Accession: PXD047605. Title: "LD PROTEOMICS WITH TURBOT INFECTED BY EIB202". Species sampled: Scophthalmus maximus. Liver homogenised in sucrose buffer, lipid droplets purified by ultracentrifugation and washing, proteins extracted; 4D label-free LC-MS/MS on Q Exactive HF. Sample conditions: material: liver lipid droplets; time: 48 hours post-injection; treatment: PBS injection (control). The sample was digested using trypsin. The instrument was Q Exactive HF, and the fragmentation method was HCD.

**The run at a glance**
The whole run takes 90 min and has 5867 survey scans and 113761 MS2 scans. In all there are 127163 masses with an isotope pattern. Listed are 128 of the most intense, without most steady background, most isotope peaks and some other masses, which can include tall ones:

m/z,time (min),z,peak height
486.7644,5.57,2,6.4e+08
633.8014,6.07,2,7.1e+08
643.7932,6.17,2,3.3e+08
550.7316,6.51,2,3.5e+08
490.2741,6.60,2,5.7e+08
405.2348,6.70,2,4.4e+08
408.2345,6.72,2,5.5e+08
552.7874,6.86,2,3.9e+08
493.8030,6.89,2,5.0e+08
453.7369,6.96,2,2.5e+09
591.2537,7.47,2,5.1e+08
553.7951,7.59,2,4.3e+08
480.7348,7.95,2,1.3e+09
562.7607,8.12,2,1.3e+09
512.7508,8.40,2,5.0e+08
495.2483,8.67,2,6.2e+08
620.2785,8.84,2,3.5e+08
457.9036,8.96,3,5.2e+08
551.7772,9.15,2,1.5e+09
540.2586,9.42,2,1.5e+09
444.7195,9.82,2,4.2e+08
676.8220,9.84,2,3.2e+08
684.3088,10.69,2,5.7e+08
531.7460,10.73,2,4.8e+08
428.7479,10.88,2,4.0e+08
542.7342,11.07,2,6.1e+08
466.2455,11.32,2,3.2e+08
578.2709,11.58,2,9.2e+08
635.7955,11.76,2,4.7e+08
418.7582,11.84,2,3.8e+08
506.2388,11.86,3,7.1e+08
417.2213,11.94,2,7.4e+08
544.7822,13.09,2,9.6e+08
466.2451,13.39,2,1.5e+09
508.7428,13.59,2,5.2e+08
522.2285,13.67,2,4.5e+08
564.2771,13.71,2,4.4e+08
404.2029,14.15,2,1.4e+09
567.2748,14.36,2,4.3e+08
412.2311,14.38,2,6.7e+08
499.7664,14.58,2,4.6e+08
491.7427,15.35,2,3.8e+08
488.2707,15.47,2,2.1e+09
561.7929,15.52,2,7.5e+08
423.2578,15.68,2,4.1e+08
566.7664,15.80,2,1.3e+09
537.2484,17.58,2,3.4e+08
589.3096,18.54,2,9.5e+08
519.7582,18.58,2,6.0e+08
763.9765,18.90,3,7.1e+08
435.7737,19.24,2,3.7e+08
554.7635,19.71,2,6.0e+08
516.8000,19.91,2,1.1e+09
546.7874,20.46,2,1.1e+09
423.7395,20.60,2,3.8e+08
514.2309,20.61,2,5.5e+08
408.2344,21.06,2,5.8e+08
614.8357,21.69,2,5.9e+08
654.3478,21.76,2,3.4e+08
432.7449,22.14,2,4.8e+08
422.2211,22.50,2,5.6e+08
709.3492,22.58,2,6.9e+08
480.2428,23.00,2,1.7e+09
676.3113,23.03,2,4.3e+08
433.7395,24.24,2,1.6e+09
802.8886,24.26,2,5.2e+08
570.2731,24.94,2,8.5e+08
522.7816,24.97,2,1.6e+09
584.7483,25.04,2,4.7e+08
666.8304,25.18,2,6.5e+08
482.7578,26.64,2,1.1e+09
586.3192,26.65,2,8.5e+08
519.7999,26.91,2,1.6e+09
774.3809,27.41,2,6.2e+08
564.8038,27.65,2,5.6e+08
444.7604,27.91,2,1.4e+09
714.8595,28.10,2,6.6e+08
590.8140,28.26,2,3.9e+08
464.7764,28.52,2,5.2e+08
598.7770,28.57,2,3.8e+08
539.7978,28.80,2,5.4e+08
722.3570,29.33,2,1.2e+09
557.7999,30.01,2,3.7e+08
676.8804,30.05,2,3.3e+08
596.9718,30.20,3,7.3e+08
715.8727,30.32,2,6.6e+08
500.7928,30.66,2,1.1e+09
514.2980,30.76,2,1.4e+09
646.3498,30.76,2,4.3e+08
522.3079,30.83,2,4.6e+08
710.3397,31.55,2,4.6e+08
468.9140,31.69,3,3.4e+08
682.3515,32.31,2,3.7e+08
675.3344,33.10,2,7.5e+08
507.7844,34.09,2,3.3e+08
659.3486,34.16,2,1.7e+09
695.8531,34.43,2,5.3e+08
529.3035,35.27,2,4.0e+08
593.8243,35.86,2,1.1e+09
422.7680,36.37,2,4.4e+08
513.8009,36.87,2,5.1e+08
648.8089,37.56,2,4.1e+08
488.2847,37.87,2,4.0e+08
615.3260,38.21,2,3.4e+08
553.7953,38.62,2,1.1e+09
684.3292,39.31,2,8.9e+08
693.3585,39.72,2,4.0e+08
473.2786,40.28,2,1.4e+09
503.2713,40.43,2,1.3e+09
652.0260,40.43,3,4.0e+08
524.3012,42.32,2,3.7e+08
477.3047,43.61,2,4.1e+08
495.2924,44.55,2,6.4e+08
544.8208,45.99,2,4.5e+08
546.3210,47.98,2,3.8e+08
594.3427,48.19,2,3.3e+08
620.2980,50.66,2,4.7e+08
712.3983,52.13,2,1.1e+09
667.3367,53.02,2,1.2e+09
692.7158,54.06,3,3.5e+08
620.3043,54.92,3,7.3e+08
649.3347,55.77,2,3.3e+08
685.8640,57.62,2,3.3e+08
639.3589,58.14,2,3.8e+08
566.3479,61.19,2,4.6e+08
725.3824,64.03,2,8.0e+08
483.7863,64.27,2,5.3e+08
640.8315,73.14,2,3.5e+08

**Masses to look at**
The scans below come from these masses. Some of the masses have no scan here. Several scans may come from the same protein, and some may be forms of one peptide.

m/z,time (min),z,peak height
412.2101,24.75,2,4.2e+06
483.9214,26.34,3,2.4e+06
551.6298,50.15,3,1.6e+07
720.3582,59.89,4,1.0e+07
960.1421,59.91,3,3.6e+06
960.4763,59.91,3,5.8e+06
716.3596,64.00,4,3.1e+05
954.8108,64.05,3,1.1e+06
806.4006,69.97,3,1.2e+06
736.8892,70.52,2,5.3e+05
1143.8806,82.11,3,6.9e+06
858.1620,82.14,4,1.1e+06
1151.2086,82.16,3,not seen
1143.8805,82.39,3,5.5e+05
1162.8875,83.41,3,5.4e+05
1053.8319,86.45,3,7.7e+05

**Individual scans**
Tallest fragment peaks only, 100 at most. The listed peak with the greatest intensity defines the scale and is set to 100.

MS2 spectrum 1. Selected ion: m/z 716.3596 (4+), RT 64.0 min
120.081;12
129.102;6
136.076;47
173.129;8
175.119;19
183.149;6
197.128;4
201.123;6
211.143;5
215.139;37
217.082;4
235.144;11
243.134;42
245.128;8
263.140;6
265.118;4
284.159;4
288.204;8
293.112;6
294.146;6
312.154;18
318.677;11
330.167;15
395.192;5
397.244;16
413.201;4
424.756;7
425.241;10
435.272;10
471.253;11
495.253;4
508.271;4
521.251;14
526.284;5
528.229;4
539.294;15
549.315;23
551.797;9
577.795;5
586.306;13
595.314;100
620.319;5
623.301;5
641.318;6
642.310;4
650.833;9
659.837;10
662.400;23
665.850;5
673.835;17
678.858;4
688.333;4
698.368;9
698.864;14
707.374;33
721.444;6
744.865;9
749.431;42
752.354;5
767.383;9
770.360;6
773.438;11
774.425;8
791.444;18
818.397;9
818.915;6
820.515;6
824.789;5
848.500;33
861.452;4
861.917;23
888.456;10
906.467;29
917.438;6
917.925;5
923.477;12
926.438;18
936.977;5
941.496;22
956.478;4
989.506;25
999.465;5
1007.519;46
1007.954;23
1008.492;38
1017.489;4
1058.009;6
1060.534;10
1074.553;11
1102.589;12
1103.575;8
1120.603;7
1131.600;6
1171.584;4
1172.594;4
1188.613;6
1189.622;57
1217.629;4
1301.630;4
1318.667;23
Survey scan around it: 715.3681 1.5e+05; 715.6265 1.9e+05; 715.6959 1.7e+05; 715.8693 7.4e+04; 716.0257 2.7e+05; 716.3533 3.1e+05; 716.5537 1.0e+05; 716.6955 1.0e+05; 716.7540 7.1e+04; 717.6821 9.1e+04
Possible sequences:
1. RPEGVPLVYESFNWQHGVFVGASMR (prob. 99%)
From: phosphoenolpyruvate carboxykinase (GTP) (T1RKJ4)
Interpreted peaks: 120.081 [immonium F], 136.076 [immonium Y], 175.119 [y1], 318.677 [b6(2+)], 424.756 [b8(2+)], 521.251 [y5], 539.294 [b5], 620.319 [y6], 678.858 [b12-18(2+)], 749.431 [b7], 767.383 [y7], 818.397 [y14(2+)], 848.500 [b8], 861.917 [y15(2+)], 917.438 [y16-18(2+)], 917.925 [y16-17(2+)], 923.477 [y9], 926.438 [y16(2+)], 1007.954 [y17(2+)], 1060.534 [y10], 1171.584 [b20(2+)]

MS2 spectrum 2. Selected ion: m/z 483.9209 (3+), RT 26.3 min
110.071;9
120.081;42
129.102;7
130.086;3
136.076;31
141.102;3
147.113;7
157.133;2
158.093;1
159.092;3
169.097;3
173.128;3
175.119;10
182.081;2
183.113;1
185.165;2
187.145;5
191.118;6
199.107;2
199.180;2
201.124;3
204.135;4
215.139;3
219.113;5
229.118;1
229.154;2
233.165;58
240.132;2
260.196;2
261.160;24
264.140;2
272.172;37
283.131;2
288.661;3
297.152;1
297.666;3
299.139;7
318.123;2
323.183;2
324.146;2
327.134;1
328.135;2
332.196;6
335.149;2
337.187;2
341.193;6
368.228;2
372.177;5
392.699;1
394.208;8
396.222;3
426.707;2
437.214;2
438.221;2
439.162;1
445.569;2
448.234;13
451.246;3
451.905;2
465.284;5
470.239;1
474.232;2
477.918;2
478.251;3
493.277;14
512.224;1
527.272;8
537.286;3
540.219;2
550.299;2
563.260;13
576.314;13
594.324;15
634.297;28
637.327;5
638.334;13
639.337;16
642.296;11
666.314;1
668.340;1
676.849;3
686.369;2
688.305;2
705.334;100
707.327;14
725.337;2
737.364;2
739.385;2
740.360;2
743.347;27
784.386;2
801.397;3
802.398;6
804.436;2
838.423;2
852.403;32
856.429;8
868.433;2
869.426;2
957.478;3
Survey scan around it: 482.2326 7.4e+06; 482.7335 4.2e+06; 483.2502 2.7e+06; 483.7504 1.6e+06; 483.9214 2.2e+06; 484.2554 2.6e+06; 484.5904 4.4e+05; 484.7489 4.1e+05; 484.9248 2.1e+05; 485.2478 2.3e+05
Possible sequences:
1. PPAAGVTLTDWHGK (prob. 99%)
From: phosphoenolpyruvate carboxykinase (GTP) (T1RKJ4)
Interpreted peaks: 110.071 [immonium H], 129.102 [y1-18], 130.086 [y1-17], 147.113 [y1], 159.092 [immonium W], 204.135 [y2], 240.132 [int. PAA], 264.140 [y4(2+)], 323.183 [y3-18], 337.187 [b4], 341.193 [y3], 372.177 [y6(2+)], 394.208 [b5], 396.222 [int. PAAGV], 465.284 [a6], 470.239 [y8-18(2+)], 477.918 [prec-18(3+)], 478.251 [prec-18(3+)+i], 493.277 [b6], 527.272 [y4], 540.219 [int. TDWH], 576.314 [b7-18], 594.324 [b7], 642.296 [y5], 668.340 [y13-17(2+)], 676.849 [y13(2+)], 725.337 [y6-18], 743.347 [y6], 838.423 [y7-18], 856.429 [y7], 957.478 [y8]

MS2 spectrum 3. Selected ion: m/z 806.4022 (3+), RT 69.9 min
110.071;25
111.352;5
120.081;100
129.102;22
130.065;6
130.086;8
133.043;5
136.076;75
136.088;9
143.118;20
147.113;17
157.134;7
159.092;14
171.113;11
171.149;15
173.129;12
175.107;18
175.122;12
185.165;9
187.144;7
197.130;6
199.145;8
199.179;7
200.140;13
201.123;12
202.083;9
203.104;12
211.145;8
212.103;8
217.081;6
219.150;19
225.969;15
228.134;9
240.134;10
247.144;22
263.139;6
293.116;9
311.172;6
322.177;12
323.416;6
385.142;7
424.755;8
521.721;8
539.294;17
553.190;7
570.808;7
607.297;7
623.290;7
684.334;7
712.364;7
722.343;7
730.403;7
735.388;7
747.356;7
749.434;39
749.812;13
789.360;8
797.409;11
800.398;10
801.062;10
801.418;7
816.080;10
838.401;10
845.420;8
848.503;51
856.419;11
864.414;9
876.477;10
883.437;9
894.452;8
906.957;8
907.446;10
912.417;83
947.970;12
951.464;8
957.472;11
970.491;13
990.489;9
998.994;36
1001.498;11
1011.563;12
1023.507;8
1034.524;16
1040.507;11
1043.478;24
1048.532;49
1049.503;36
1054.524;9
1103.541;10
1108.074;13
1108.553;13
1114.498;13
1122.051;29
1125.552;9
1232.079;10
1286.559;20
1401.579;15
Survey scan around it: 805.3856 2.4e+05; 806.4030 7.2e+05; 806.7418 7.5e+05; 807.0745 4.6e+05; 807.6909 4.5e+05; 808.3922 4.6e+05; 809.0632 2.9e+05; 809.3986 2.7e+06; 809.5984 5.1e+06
Against scan 1, this peptide measures about 445.22 Da lighter. The peaks in common include that scan's b5, b7, b8 and b8(2+).
Possible sequences:
1. RPEGVPLVYESFNWQHGVFVG (prob. 90%)
From: phosphoenolpyruvate carboxykinase (GTP) (T1RKJ4)
Interpreted peaks: 110.071 [immonium H], 120.081 [immonium F], 136.076 [immonium Y], 159.092 [immonium W], 175.107 [y2], 212.103 [b4-17(2+)], 322.177 [y3], 424.755 [b8(2+)], 539.294 [b5], 570.808 [b10(2+)], 749.434 [b7], 800.398 [prec-18(3+)], 848.503 [b8], 970.491 [b16(2+)], 990.489 [b17-17(2+)], 998.994 [b17(2+)], 1011.563 [b9], 1048.532 [b18(2+)], 1122.051 [b19(2+)]

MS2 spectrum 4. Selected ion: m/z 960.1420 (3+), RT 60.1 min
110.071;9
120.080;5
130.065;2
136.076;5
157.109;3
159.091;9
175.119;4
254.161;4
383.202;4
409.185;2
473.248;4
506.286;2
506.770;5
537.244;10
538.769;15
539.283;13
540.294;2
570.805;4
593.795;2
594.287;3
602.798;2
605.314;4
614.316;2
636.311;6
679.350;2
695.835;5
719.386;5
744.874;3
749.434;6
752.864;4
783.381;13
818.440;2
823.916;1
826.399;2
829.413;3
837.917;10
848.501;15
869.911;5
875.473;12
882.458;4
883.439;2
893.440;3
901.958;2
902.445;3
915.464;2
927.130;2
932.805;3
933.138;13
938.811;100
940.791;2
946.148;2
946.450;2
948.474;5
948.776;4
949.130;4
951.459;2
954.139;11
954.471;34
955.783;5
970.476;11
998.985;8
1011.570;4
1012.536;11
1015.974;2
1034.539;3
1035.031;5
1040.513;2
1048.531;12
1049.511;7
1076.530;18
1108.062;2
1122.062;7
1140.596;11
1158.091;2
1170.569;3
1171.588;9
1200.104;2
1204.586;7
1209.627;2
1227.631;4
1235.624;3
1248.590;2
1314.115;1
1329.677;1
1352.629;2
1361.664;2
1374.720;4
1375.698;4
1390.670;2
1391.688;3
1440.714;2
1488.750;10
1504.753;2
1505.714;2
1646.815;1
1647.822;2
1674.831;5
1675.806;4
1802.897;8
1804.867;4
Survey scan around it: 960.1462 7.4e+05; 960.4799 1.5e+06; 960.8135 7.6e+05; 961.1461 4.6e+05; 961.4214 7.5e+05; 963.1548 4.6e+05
Relative to scan 1, the neutral mass is about 15.99 Da heavier. Shared peaks include that scan's b5, b7, b8, b20(2+) and y1. Moved by the same mass, divided by the ion's charge: scan 1's y5 to 537.244, y6 to 636.311, y7 to 783.381, y10 to 1076.530, y14(2+) to 826.399.
Possible sequences:
1. RPEGVPLVYESFNWQHGVFVGASM(ox)R (prob. 99%)
From: phosphoenolpyruvate carboxykinase (GTP) (T1RKJ4)
Interpreted peaks: 110.071 [immonium H], 120.080 [immonium F], 136.076 [immonium Y], 157.109 [y1-18], 159.091 [immonium W], 175.119 [y1], 254.161 [b2], 383.202 [b3], 409.185 [y3], 473.248 [y5-64], 506.286 [b9(2+)], 506.770 [y10-64(2+)], 537.244 [y5], 538.769 [y10(2+)], 539.283 [b5], 570.805 [b10(2+)], 593.795 [y11-18(2+)], 594.287 [y11-17(2+)], 602.798 [y11(2+)], 605.314 [b11-18(2+)], 614.316 [b11(2+)], 636.311 [y6], 679.350 [b12-17(2+)], 695.835 [y12(2+)], 719.386 [y7-64], 744.874 [b13(2+)], 749.434 [b7], 752.864 [y13(2+)], 783.381 [y7], 826.399 [y14(2+)], 829.413 [b14-17(2+)], 837.917 [b14(2+)], 848.501 [b8], 869.911 [y15(2+)], 875.473 [y9-64], 882.458 [y8], 893.440 [b15-17(2+)], 901.958 [b15(2+)], 938.811 [prec-64(3+)], 954.139 [prec-18(3+)], 954.471 [prec-17(3+)], 970.476 [b16(2+)], 998.985 [b17(2+)], 1011.570 [b9], 1012.536 [y10-64], 1015.974 [y17(2+)], 1048.531 [b18(2+)], 1076.530 [y10], 1122.062 [b19(2+)], 1140.596 [b10], 1170.569 [y20(2+)], 1171.588 [b20(2+)], 1200.104 [b21(2+)], 1204.586 [y11], 1209.627 [b11-18], 1227.631 [b11], 1235.624 [b22(2+)], 1248.590 [y22(2+)], 1352.629 [b24(2+)], 1361.664 [y24(2+)], 1374.720 [b12], 1390.670 [y12], 1440.714 [y13-64], 1488.750 [b13], 1674.831 [b14], 1802.897 [b15]

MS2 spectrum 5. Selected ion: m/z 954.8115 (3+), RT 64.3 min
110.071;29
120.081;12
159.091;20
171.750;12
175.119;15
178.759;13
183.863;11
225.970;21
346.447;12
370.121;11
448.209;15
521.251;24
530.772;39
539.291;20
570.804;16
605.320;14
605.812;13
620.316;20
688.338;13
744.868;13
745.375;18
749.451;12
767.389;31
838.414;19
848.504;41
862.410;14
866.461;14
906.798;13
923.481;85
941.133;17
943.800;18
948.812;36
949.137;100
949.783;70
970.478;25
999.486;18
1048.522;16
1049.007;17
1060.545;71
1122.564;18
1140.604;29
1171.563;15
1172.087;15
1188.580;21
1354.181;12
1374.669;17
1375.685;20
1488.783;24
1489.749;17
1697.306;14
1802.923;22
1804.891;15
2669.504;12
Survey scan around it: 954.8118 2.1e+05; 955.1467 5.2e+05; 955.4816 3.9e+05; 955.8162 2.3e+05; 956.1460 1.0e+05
Same neutral mass as scan 1, at another charge and at about the same time. Shared peaks include that scan's b5, b8, y1, y5, y6, y7, y9 and y10.
Possible sequences:
1. RPEGVPLVYESFNWQHGVFVGASMR (prob. 99%)
From: phosphoenolpyruvate carboxykinase (GTP) (T1RKJ4)
Interpreted peaks: 110.071 [immonium H], 120.081 [immonium F], 159.091 [immonium W], 175.119 [y1], 521.251 [y5], 530.772 [y10(2+)], 539.291 [b5], 570.804 [b10(2+)], 605.320 [b11-18(2+)], 605.812 [b11-17(2+)], 620.316 [y6], 744.868 [b13(2+)], 745.375 [b13(2+)+i], 767.389 [y7], 848.504 [b8], 866.461 [y8], 923.481 [y9], 948.812 [prec-18(3+)], 949.137 [prec-17(3+)], 970.478 [b16(2+)], 1048.522 [b18(2+)], 1060.545 [y10], 1140.604 [b10], 1171.563 [y11-17], 1188.580 [y11], 1374.669 [y12]

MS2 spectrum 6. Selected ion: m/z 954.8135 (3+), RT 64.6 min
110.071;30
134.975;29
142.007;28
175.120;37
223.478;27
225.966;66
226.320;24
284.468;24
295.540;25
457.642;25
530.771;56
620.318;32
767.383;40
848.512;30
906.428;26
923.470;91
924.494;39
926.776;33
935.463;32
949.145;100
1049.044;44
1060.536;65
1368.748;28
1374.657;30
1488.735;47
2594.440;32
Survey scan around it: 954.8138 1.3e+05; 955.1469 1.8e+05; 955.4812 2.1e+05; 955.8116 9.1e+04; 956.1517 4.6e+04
Same precursor as scan 5 and at about the same time. Shared peaks include that scan's b8, y1, y6, y7, y9, y10, y10(2+) and y12.
Possible sequences:
1. RPEGVPLVYESFNWQHGVFVGASMR (prob. 90%)
From: phosphoenolpyruvate carboxykinase (GTP) (T1RKJ4)
Interpreted peaks: 110.071 [immonium H], 175.120 [y1], 530.771 [y10(2+)], 620.318 [y6], 767.383 [y7], 848.512 [b8], 923.470 [y9], 949.145 [prec-17(3+)], 1060.536 [y10], 1374.657 [y12], 1488.735 [b13]

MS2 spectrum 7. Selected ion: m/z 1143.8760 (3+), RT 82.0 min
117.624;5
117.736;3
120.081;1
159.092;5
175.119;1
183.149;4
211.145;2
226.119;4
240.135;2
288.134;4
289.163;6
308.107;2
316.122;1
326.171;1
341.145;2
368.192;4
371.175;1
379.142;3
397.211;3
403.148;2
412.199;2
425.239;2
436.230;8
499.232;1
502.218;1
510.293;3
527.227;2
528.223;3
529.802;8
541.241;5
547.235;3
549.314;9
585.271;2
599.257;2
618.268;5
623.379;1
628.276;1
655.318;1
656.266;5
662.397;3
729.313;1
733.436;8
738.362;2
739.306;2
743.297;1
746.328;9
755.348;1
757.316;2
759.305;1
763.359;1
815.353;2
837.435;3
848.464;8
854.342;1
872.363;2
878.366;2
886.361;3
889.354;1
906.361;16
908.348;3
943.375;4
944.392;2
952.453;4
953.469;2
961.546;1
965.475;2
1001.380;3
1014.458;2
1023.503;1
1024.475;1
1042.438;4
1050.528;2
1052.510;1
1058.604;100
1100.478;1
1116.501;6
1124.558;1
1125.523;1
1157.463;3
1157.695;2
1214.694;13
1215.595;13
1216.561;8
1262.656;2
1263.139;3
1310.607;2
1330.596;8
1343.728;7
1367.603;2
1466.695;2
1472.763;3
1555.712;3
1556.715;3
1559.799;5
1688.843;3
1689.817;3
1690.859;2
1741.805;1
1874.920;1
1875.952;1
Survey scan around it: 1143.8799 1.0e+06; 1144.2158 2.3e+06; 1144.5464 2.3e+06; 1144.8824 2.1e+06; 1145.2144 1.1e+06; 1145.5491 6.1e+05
Possible sequences:
1. FC(cam)APAAQC(cam)PIVDPQWESEEGVPIDAIIFGGR (prob. 99%)
From: phosphoenolpyruvate carboxykinase (GTP) (T1RKJ4)
Interpreted peaks: 120.081 [immonium F], 159.092 [immonium W], 175.119 [y1], 183.149 [int. PI-28], 211.145 [int. PI], 226.119 [int. PQ], 240.135 [int. APA], 289.163 [y3], 308.107 [b2], 326.171 [int. PID], 341.145 [int. DPQ], 368.192 [int. PAAQ], 371.175 [int. C(cam)PI], 379.142 [b3], 397.211 [int. PIDA], 403.148 [int. SEEG], 412.199 [int. PQW], 425.239 [int. PIVD], 436.230 [y4], 499.232 [int. QC(cam)PI], 510.293 [int. PIDAI], 527.227 [int. DPQW], 528.223 [int. PAAQC(cam)], 529.802 [y10(2+)], 541.241 [int. PQWE], 547.235 [b5], 549.314 [y5], 618.268 [b6], 623.379 [int. PIDAII], 628.276 [int. PQWES], 662.397 [y6], 729.313 [b7-17], 733.436 [y7], 746.328 [b7], 757.316 [int. PQWESE], 848.464 [y8], 878.366 [a8], 906.361 [b8], 961.546 [y9], 1050.528 [y19(2+)], 1058.604 [y10], 1116.501 [b10], 1214.694 [y12], 1262.656 [y23(2+)], 1330.596 [b12], 1343.728 [y13], 1472.763 [y14], 1555.712 [b14], 1556.715 [b14+i], 1559.799 [y15], 1688.843 [y16], 1741.805 [b15], 1874.920 [y17]

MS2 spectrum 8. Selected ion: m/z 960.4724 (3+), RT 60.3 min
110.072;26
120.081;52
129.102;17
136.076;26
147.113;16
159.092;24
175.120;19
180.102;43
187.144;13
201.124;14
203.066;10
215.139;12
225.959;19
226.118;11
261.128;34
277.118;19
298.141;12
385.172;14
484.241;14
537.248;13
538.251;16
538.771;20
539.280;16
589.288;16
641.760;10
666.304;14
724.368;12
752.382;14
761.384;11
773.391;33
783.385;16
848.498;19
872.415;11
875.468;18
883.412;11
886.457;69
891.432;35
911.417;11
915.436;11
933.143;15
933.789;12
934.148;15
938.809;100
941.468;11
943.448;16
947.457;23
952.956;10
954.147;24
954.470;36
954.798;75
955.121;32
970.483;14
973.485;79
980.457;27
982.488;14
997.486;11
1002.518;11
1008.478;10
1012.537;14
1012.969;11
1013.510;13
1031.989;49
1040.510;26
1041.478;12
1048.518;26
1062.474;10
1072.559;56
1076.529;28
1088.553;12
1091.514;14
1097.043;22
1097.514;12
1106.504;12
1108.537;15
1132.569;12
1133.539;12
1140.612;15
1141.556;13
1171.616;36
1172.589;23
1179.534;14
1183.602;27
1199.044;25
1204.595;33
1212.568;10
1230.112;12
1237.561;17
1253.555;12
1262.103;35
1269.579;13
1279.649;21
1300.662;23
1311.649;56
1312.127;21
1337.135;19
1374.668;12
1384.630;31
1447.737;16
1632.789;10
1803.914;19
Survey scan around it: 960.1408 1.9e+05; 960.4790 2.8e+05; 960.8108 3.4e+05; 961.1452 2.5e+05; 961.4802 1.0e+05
Possible sequences:
1. RPEGVPLVYESFNWQHGVFVGASM(ox)R selected as M+1 (prob. 50%)
From: phosphoenolpyruvate carboxykinase (GTP) (T1RKJ4), if the peptide is right
Interpreted peaks: 110.072 [immonium H], 120.081 [immonium F], 136.076 [immonium Y], 159.092 [immonium W], 175.120 [y1], 537.248 [y5], 538.251 [y5+i], 538.771 [y10(2+)], 783.385 [y7], 848.498 [b8], 938.809 [prec-64(3+)], 954.147 [prec-18(3+)], 954.470 [prec-17(3+)], 954.798 [prec-17(3+)+i], 970.483 [b16(2+)], 1012.537 [y10-64], 1048.518 [b18(2+)], 1076.529 [y10], 1140.612 [b10], 1204.595 [y11]

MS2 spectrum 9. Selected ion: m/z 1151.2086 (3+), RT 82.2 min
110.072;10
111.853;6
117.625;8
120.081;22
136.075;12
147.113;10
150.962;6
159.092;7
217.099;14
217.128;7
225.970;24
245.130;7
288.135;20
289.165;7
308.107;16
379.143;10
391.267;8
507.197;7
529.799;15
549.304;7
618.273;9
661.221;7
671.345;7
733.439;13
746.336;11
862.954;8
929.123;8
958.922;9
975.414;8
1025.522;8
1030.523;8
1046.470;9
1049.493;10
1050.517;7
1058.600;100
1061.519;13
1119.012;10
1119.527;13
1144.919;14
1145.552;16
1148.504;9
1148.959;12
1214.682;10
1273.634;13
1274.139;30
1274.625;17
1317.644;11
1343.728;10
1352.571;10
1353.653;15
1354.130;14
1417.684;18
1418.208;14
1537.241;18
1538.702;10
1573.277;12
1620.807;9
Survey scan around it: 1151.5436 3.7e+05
Possible sequences:
1. FC(cam)APAAQC(cam)PIVDPQWESEEGVPIDAIIFGGR and a sodium ion in place of a proton (+21.982 Da), position not fixed by the fragments (prob. 40%)
From: phosphoenolpyruvate carboxykinase (GTP) (T1RKJ4), if the peptide is right
Interpreted peaks: 120.081 [immonium F], 159.092 [immonium W], 289.165 [y3], 308.107 [b2], 379.143 [b3], 529.799 [y10(2+)], 549.304 [y5], 618.273 [b6], 733.439 [y7], 746.336 [b7], 1050.517 [y19(2+)], 1058.600 [y10], 1119.012 [y20(2+)], 1145.552 [prec-17(3+)], 1214.682 [y12], 1273.634 [y23(2+)], 1274.139 [y23(2+)+i], 1343.728 [y13], 1352.571 [b12], 1353.653 [y24(2+)], 1417.684 [y25(2+)], 1537.241 [y28(2+)]

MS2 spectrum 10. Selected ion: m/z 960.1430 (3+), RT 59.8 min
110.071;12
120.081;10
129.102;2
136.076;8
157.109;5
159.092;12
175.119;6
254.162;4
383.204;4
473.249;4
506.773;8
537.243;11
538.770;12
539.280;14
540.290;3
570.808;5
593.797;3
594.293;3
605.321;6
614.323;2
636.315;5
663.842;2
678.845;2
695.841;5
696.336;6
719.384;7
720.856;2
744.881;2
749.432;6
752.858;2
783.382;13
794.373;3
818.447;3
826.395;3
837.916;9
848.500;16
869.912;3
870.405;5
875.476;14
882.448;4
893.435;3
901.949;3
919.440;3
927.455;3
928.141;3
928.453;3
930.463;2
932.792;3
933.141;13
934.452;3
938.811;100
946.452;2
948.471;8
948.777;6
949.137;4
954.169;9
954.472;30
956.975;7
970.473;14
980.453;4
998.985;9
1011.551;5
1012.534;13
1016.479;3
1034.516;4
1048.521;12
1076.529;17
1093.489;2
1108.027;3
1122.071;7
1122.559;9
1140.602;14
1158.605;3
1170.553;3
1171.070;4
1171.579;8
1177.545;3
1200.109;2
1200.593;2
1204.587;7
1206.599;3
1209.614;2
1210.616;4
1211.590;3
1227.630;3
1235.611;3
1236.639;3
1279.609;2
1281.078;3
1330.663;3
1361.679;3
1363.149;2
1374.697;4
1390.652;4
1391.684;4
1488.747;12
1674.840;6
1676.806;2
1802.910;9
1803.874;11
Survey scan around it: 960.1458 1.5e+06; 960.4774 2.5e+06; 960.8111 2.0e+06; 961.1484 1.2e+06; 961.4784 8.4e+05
The same precursor as scan 4 and at about the same time. The peaks in common include that scan's y11, y12, y12(2+), y13(2+), y14(2+), y15(2+), y20(2+) and y24(2+).
Possible sequences:
1. RPEGVPLVYESFNWQHGVFVGASM(ox)R (prob. 99%)
From: phosphoenolpyruvate carboxykinase (GTP) (T1RKJ4)
Interpreted peaks: 110.071 [immonium H], 120.081 [immonium F], 136.076 [immonium Y], 157.109 [y1-18], 159.092 [immonium W], 175.119 [y1], 254.162 [b2], 383.204 [b3], 473.249 [y5-64], 506.773 [y10-64(2+)], 537.243 [y5], 538.770 [y10(2+)], 570.808 [b10(2+)], 593.797 [y11-18(2+)], 594.293 [y11-17(2+)], 605.321 [b11-18(2+)], 614.323 [b11(2+)], 636.315 [y6], 663.842 [y12-64(2+)], 678.845 [b12-18(2+)], 695.841 [y12(2+)], 696.336 [y12(2+)+i], 719.384 [y7-64], 720.856 [y13-64(2+)], 744.881 [b13(2+)], 749.432 [b7], 752.858 [y13(2+)], 783.382 [y7], 818.447 [y8-64], 826.395 [y14(2+)], 837.916 [b14(2+)], 848.500 [b8], 869.912 [y15(2+)], 875.476 [y9-64], 882.448 [y8], 893.435 [b15-17(2+)], 901.949 [b15(2+)], 938.811 [prec-64(3+)], 954.472 [prec-17(3+)], 970.473 [b16(2+)], 998.985 [b17(2+)], 1011.551 [b9], 1012.534 [y10-64], 1048.521 [b18(2+)], 1076.529 [y10], 1122.071 [b19(2+)], 1140.602 [b10], 1170.553 [y20(2+)], 1171.579 [b20(2+)], 1200.109 [b21(2+)], 1204.587 [y11], 1209.614 [b11-18], 1210.616 [b11-17], 1211.590 [y21-17(2+)], 1227.630 [b11], 1235.611 [b22(2+)], 1361.679 [y24(2+)], 1374.697 [b12], 1390.652 [y12], 1488.747 [b13], 1674.840 [b14], 1802.910 [b15]

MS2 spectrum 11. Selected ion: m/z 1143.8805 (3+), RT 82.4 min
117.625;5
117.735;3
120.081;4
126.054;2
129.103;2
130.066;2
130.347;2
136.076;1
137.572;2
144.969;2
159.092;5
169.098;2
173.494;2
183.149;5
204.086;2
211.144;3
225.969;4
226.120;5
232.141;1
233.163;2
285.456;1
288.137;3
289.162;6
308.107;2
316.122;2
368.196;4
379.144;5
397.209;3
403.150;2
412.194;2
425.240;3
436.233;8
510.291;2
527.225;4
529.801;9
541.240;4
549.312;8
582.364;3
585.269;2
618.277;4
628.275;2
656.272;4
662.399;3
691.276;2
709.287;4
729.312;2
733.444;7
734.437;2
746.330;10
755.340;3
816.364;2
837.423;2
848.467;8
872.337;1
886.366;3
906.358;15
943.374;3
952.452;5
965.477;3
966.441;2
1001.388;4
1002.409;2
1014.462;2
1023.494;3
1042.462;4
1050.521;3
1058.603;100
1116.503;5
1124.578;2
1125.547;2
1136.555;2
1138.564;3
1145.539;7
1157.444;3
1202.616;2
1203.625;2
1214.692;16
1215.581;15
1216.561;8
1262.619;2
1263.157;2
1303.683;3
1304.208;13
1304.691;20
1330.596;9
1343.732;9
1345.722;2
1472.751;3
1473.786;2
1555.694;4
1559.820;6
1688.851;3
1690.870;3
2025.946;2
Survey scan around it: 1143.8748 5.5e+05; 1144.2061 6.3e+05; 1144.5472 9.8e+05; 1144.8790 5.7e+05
Same precursor as scan 7 and at about the same time. Shared peaks include that scan's y10, y10(2+), y12, y13, y14, y15, y16 and y19(2+).
Possible sequences:
1. FC(cam)APAAQC(cam)PIVDPQWESEEGVPIDAIIFGGR (prob. 99%)
From: phosphoenolpyruvate carboxykinase (GTP) (T1RKJ4)
Interpreted peaks: 120.081 [immonium F], 159.092 [immonium W], 169.098 [int. AP], 183.149 [int. PI-28], 211.144 [int. PI], 226.120 [int. PQ], 232.141 [y2], 289.162 [y3], 308.107 [b2], 368.196 [int. PAAQ], 379.144 [b3], 397.209 [int. PIDA], 425.240 [int. PIVD], 436.233 [y4], 510.291 [int. PIDAI], 527.225 [int. DPQW], 529.801 [y10(2+)], 541.240 [int. PQWE], 549.312 [y5], 618.277 [b6], 628.275 [int. PQWES], 662.399 [y6], 729.312 [b7-17], 733.444 [y7], 746.330 [b7], 848.467 [y8], 906.358 [b8], 1050.521 [y19(2+)], 1058.603 [y10], 1116.503 [b10], 1214.692 [y12], 1215.581 [b11], 1262.619 [y23(2+)], 1330.596 [b12], 1343.732 [y13], 1472.751 [y14], 1555.694 [b14], 1559.820 [y15], 1688.851 [y16]

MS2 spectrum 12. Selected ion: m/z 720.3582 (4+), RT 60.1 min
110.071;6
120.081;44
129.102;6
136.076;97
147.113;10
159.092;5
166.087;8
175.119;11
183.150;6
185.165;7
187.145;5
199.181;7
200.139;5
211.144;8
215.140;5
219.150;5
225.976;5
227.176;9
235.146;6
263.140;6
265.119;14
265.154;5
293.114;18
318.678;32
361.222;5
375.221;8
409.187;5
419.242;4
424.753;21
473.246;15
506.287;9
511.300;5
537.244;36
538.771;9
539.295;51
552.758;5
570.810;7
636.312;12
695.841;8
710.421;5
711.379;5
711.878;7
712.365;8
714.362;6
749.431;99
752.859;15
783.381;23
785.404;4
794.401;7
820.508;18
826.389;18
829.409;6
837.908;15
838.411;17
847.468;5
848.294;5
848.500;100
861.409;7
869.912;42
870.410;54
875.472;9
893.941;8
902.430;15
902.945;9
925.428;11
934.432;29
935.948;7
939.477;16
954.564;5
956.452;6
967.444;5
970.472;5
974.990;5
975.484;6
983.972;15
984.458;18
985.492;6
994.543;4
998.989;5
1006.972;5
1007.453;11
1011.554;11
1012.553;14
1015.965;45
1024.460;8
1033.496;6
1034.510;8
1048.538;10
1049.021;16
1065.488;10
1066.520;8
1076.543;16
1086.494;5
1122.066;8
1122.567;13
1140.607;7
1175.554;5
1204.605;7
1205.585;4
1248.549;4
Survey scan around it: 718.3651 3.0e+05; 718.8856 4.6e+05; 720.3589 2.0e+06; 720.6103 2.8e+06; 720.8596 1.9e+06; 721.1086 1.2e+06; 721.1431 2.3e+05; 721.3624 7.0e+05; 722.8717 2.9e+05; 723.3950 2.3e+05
The same neutral mass as scan 4, at another charge and at about the same time. Recurring here: that scan's y10, y10(2+), y11, y12(2+), y13(2+), y14(2+), y15(2+) and y17(2+).
Possible sequences:
1. RPEGVPLVYESFNWQHGVFVGASM(ox)R (prob. 99%)
From: phosphoenolpyruvate carboxykinase (GTP) (T1RKJ4)
Interpreted peaks: 110.071 [immonium H], 120.081 [immonium F], 136.076 [immonium Y], 159.092 [immonium W], 175.119 [y1], 183.150 [int. PL-28], 211.144 [int. PL], 235.146 [int. VY-28], 263.140 [int. VY], 265.119 [int. YE-28], 293.114 [int. YE], 318.678 [b6(2+)], 375.221 [b7(2+)], 409.187 [y3], 424.753 [b8(2+)], 473.246 [y5-64], 506.287 [b9(2+)], 511.300 [a5], 537.244 [y5], 538.771 [y10(2+)], 539.295 [b5], 570.810 [b10(2+)], 636.312 [y6], 695.841 [y12(2+)], 749.431 [b7], 752.859 [y13(2+)], 783.381 [y7], 794.401 [y14-64(2+)], 820.508 [a8], 826.389 [y14(2+)], 829.409 [b14-17(2+)], 837.908 [b14(2+)], 838.411 [b14(2+)+i], 848.500 [b8], 861.409 [y15-17(2+)], 869.912 [y15(2+)], 870.410 [y15(2+)+i], 875.472 [y9-64], 902.430 [y16-64(2+)], 925.428 [y16-18(2+)], 934.432 [y16(2+)], 939.477 [y9], 970.472 [b16(2+)], 983.972 [y17-64(2+)], 994.543 [b9-17], 998.989 [b17(2+)], 1006.972 [y17-18(2+)], 1007.453 [y17-17(2+)], 1011.554 [b9], 1015.965 [y17(2+)], 1033.496 [y18-64(2+)], 1048.538 [b18(2+)], 1065.488 [y18(2+)], 1076.543 [y10], 1122.066 [b19(2+)], 1122.567 [b19(2+)+i], 1140.607 [b10], 1204.605 [y11]

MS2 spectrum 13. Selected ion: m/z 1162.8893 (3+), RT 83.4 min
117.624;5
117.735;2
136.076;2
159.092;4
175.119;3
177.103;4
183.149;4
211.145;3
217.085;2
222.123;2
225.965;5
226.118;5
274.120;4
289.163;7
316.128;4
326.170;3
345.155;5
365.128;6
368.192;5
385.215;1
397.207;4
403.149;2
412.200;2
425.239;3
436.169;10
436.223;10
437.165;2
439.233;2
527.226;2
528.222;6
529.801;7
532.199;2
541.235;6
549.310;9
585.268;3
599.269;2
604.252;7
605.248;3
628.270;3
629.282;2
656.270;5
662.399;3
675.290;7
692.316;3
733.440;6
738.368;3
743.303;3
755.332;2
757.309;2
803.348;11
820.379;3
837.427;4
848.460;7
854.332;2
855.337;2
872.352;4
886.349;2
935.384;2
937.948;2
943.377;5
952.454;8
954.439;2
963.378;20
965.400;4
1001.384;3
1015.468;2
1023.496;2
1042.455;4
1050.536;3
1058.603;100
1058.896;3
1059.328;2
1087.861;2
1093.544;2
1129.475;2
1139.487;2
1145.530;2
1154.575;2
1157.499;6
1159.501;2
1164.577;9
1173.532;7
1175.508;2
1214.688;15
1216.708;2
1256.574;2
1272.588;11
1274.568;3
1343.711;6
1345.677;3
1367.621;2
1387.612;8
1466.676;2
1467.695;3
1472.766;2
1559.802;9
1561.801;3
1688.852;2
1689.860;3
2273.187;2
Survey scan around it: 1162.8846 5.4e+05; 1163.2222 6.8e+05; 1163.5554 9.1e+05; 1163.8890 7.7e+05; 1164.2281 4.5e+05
Against scan 11, this peptide measures about 57.03 Da heavier. Recurring here: that scan's y10, y10(2+), y12, y13, y14, y15, y16 and y19(2+). Moved by the same mass: scan 11's b2 to 365.128, b3 to 436.169, b6 to 675.290, b7 to 803.348, b8 to 963.378.
Possible sequences:
1. (cam)-FC(cam)APAAQC(cam)PIVDPQWESEEGVPIDAIIFGGR (prob. 90%)
From: phosphoenolpyruvate carboxykinase (GTP) (T1RKJ4)
Interpreted peaks: 159.092 [immonium W], 175.119 [y1], 177.103 [a1], 183.149 [int. PI-28], 211.145 [int. PI], 226.118 [int. PQ], 289.163 [y3], 316.128 [int. WE], 326.170 [int. PID], 365.128 [b2], 368.192 [int. PAAQ], 397.207 [int. PIDA], 403.149 [int. SEEG], 412.200 [int. PQW], 425.239 [int. PIVD], 436.169 [b3], 436.223 [y4], 527.226 [int. DPQW], 528.222 [int. PAAQC(cam)], 529.801 [y10(2+)], 549.310 [y5], 604.252 [b5], 628.270 [int. PQWES], 662.399 [y6], 675.290 [b6], 733.440 [y7], 803.348 [b7], 848.460 [y8], 935.384 [a8], 963.378 [b8], 1050.536 [y19(2+)], 1058.603 [y10], 1145.530 [a10], 1173.532 [b10], 1214.688 [y12], 1272.588 [b11], 1343.711 [y13], 1387.612 [b12], 1466.676 [b13-18], 1472.766 [y14], 1559.802 [y15], 1688.852 [y16], 1689.860 [y16+i]

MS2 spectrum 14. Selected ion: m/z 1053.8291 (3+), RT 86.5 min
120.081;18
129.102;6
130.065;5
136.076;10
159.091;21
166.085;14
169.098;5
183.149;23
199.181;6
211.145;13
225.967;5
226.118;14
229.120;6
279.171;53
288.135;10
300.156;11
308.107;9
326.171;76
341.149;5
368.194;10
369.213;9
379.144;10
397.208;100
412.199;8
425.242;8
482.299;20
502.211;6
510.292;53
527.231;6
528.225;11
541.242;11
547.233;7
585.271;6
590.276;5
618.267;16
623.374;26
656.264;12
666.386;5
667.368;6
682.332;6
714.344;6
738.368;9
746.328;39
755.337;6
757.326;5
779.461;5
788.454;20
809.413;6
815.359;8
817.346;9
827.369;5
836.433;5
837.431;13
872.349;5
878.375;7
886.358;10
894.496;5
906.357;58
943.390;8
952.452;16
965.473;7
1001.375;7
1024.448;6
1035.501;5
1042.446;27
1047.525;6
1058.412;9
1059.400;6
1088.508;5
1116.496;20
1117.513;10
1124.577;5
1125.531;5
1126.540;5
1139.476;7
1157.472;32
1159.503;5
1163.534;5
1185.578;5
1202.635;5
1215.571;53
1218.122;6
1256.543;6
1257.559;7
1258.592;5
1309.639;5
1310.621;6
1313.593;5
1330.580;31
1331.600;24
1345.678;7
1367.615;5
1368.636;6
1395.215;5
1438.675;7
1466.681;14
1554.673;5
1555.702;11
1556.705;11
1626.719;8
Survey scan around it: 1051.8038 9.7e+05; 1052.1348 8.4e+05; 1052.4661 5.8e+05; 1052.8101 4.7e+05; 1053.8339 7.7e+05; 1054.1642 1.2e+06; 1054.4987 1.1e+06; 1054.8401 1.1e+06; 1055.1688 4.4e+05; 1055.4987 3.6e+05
Against scan 7, this peptide measures about 270.14 Da lighter. Shared peaks include that scan's b3, b5, b6, b7, b8, b10, b12 and b14. Moved by the same mass: scan 7's y4 to 166.085 (y1 here), y5 to 279.171 (y2 here), y10 to 788.454 (y7 here), y14 to 1202.635 (y11 here).
Possible sequences:
1. FC(cam)APAAQC(cam)PIVDPQWESEEGVPIDAIIF (prob. 99%)
From: phosphoenolpyruvate carboxykinase (GTP) (T1RKJ4)
Interpreted peaks: 120.081 [immonium F], 159.091 [immonium W], 166.085 [y1], 279.171 [y2], 300.156 [int. IDA], 308.107 [b2], 326.171 [int. PID], 368.194 [int. PAAQ], 379.144 [b3], 397.208 [int. PIDA], 412.199 [int. PQW], 425.242 [int. PIVD], 510.292 [int. PIDAI], 528.225 [int. PAAQC(cam)], 541.242 [int. PQWE], 547.233 [b5], 590.276 [a6], 618.267 [b6], 623.374 [int. PIDAII], 746.328 [b7], 788.454 [y7], 906.357 [b8], 1088.508 [a10], 1116.496 [b10], 1202.635 [y11], 1215.571 [b11], 1330.580 [b12], 1555.702 [b14], 1556.705 [b14+i]

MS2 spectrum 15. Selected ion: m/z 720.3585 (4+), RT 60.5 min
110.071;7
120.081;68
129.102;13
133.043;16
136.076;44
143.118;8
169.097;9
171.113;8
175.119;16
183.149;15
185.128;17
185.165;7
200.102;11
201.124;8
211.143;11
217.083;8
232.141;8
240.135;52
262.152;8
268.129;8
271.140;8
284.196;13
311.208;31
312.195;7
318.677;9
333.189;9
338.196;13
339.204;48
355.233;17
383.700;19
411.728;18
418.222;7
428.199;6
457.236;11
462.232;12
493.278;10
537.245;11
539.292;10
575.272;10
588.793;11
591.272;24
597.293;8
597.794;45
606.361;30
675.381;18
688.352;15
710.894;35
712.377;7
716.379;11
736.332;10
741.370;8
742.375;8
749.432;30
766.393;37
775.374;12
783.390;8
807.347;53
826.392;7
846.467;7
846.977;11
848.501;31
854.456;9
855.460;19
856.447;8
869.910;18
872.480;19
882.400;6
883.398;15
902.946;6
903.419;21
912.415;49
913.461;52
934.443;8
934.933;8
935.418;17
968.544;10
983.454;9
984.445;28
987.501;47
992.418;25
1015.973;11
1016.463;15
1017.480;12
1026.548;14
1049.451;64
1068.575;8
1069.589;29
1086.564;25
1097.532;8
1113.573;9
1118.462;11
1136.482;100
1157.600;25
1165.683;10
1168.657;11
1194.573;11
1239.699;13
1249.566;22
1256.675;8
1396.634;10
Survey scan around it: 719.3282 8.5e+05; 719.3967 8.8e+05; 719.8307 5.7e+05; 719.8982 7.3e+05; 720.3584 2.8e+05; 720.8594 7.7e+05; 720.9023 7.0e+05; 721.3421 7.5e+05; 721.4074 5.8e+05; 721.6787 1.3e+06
The same neutral mass as scan 4, at another charge and at about the same time. Recurring here: that scan's b7, b8, y1, y5, y7, y14(2+), y15(2+) and y17(2+).
Possible sequences:
1. RPEGVPLVYESFNWQHGVFVGASM(ox)R (prob. 90%)
From: phosphoenolpyruvate carboxykinase (GTP) (T1RKJ4)
Interpreted peaks: 110.071 [immonium H], 120.081 [immonium F], 136.076 [immonium Y], 175.119 [y1], 318.677 [b6(2+)], 537.245 [y5], 539.292 [b5], 749.432 [b7], 783.390 [y7], 826.392 [y14(2+)], 848.501 [b8], 869.910 [y15(2+)], 934.443 [y16(2+)], 1015.973 [y17(2+)]
Probable second peptide in the scan: LAVAVDGVNALWGR/2 at m/z 720.90, with 185.128 [b2], 232.141 [y2], 284.196 [b3], 355.233 [b4], 418.222 [y3], 872.480 [y8], 987.501 [y9], 1086.564 [y10], 1256.675 [y12]

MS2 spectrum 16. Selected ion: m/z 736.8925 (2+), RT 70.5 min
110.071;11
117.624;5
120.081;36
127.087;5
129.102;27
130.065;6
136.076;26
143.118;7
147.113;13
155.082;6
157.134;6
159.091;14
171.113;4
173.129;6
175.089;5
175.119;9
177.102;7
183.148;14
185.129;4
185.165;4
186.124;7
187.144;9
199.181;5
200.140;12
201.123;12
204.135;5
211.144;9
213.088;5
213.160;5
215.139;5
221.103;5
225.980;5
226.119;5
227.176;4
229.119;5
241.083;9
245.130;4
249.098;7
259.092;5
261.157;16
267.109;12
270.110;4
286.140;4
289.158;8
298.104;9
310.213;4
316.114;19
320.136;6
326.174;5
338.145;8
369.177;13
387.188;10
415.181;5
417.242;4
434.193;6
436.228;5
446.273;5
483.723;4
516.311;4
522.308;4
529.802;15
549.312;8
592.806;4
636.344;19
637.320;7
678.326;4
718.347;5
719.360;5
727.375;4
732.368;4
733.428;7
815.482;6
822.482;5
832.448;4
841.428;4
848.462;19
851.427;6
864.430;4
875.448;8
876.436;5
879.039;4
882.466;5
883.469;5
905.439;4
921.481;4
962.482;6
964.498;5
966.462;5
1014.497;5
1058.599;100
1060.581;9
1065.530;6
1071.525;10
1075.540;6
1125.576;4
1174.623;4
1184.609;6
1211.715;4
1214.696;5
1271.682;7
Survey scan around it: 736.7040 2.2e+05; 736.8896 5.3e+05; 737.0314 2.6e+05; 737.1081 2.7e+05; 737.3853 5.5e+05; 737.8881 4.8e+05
Against scan 7, this peptide measures about 1956.84 Da lighter. Recurring here: that scan's y3, y4, y5, y7, y8, y10, y10(2+) and y12.
Possible sequences:
1. EEGVPIDAIIFGGR (prob. 99%)
From: phosphoenolpyruvate carboxykinase (GTP) (T1RKJ4)
Interpreted peaks: 120.081 [immonium F], 175.119 [y1], 241.083 [b2-18], 259.092 [b2], 286.140 [int. EGV], 289.158 [y3], 298.104 [b3-18], 310.213 [int. VPI], 316.114 [b3], 387.188 [a4], 415.181 [b4], 436.228 [y4], 529.802 [y10(2+)], 549.312 [y5], 733.428 [y7], 848.462 [y8], 1058.599 [y10], 1184.609 [b11], 1214.696 [y12]

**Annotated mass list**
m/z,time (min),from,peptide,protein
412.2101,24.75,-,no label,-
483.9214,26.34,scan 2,PPAAGVTLTDWHGK,phosphoenolpyruvate carboxykinase (GTP) (T1RKJ4)
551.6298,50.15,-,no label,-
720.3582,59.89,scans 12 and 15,RPEGVPLVYESFNWQHGVFVGASM(ox)R,phosphoenolpyruvate carboxykinase (GTP) (T1RKJ4)
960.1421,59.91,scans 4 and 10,RPEGVPLVYESFNWQHGVFVGASM(ox)R,phosphoenolpyruvate carboxykinase (GTP) (T1RKJ4)
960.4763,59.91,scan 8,RPEGVPLVYESFNWQHGVFVGASM(ox)R selected as M+1 (uncertain),"phosphoenolpyruvate carboxykinase (GTP) (T1RKJ4), if the peptide is right"
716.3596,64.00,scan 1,RPEGVPLVYESFNWQHGVFVGASMR,phosphoenolpyruvate carboxykinase (GTP) (T1RKJ4)
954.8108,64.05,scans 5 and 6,RPEGVPLVYESFNWQHGVFVGASMR,phosphoenolpyruvate carboxykinase (GTP) (T1RKJ4)
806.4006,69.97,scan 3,RPEGVPLVYESFNWQHGVFVG,phosphoenolpyruvate carboxykinase (GTP) (T1RKJ4)
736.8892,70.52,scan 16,EEGVPIDAIIFGGR,phosphoenolpyruvate carboxykinase (GTP) (T1RKJ4)
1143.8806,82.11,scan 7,FC(cam)APAAQC(cam)PIVDPQWESEEGVPIDAIIFGGR,phosphoenolpyruvate carboxykinase (GTP) (T1RKJ4)
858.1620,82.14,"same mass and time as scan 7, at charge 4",FC(cam)APAAQC(cam)PIVDPQWESEEGVPIDAIIFGGR,phosphoenolpyruvate carboxykinase (GTP) (T1RKJ4)
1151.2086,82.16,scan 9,FC(cam)APAAQC(cam)PIVDPQWESEEGVPIDAIIFGGR with a sodium ion in place of a proton (+21.982 Da); the site is not settled (only a guess),"phosphoenolpyruvate carboxykinase (GTP) (T1RKJ4), if the peptide is right"
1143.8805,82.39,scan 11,FC(cam)APAAQC(cam)PIVDPQWESEEGVPIDAIIFGGR,phosphoenolpyruvate carboxykinase (GTP) (T1RKJ4)
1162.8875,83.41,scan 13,(cam)-FC(cam)APAAQC(cam)PIVDPQWESEEGVPIDAIIFGGR,phosphoenolpyruvate carboxykinase (GTP) (T1RKJ4)
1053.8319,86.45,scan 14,FC(cam)APAAQC(cam)PIVDPQWESEEGVPIDAIIF,phosphoenolpyruvate carboxykinase (GTP) (T1RKJ4)

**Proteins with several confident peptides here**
- Scans 1, 2, 3, 4, 5, 6, 7, 10, 11, 12, 13, 14, 15 and 16: 6 peptides of phosphoenolpyruvate carboxykinase (GTP) (T1RKJ4). These scans cover residues 384-397 and 414-469 of its 635 residues. Scans 8 and 9 may belong here too.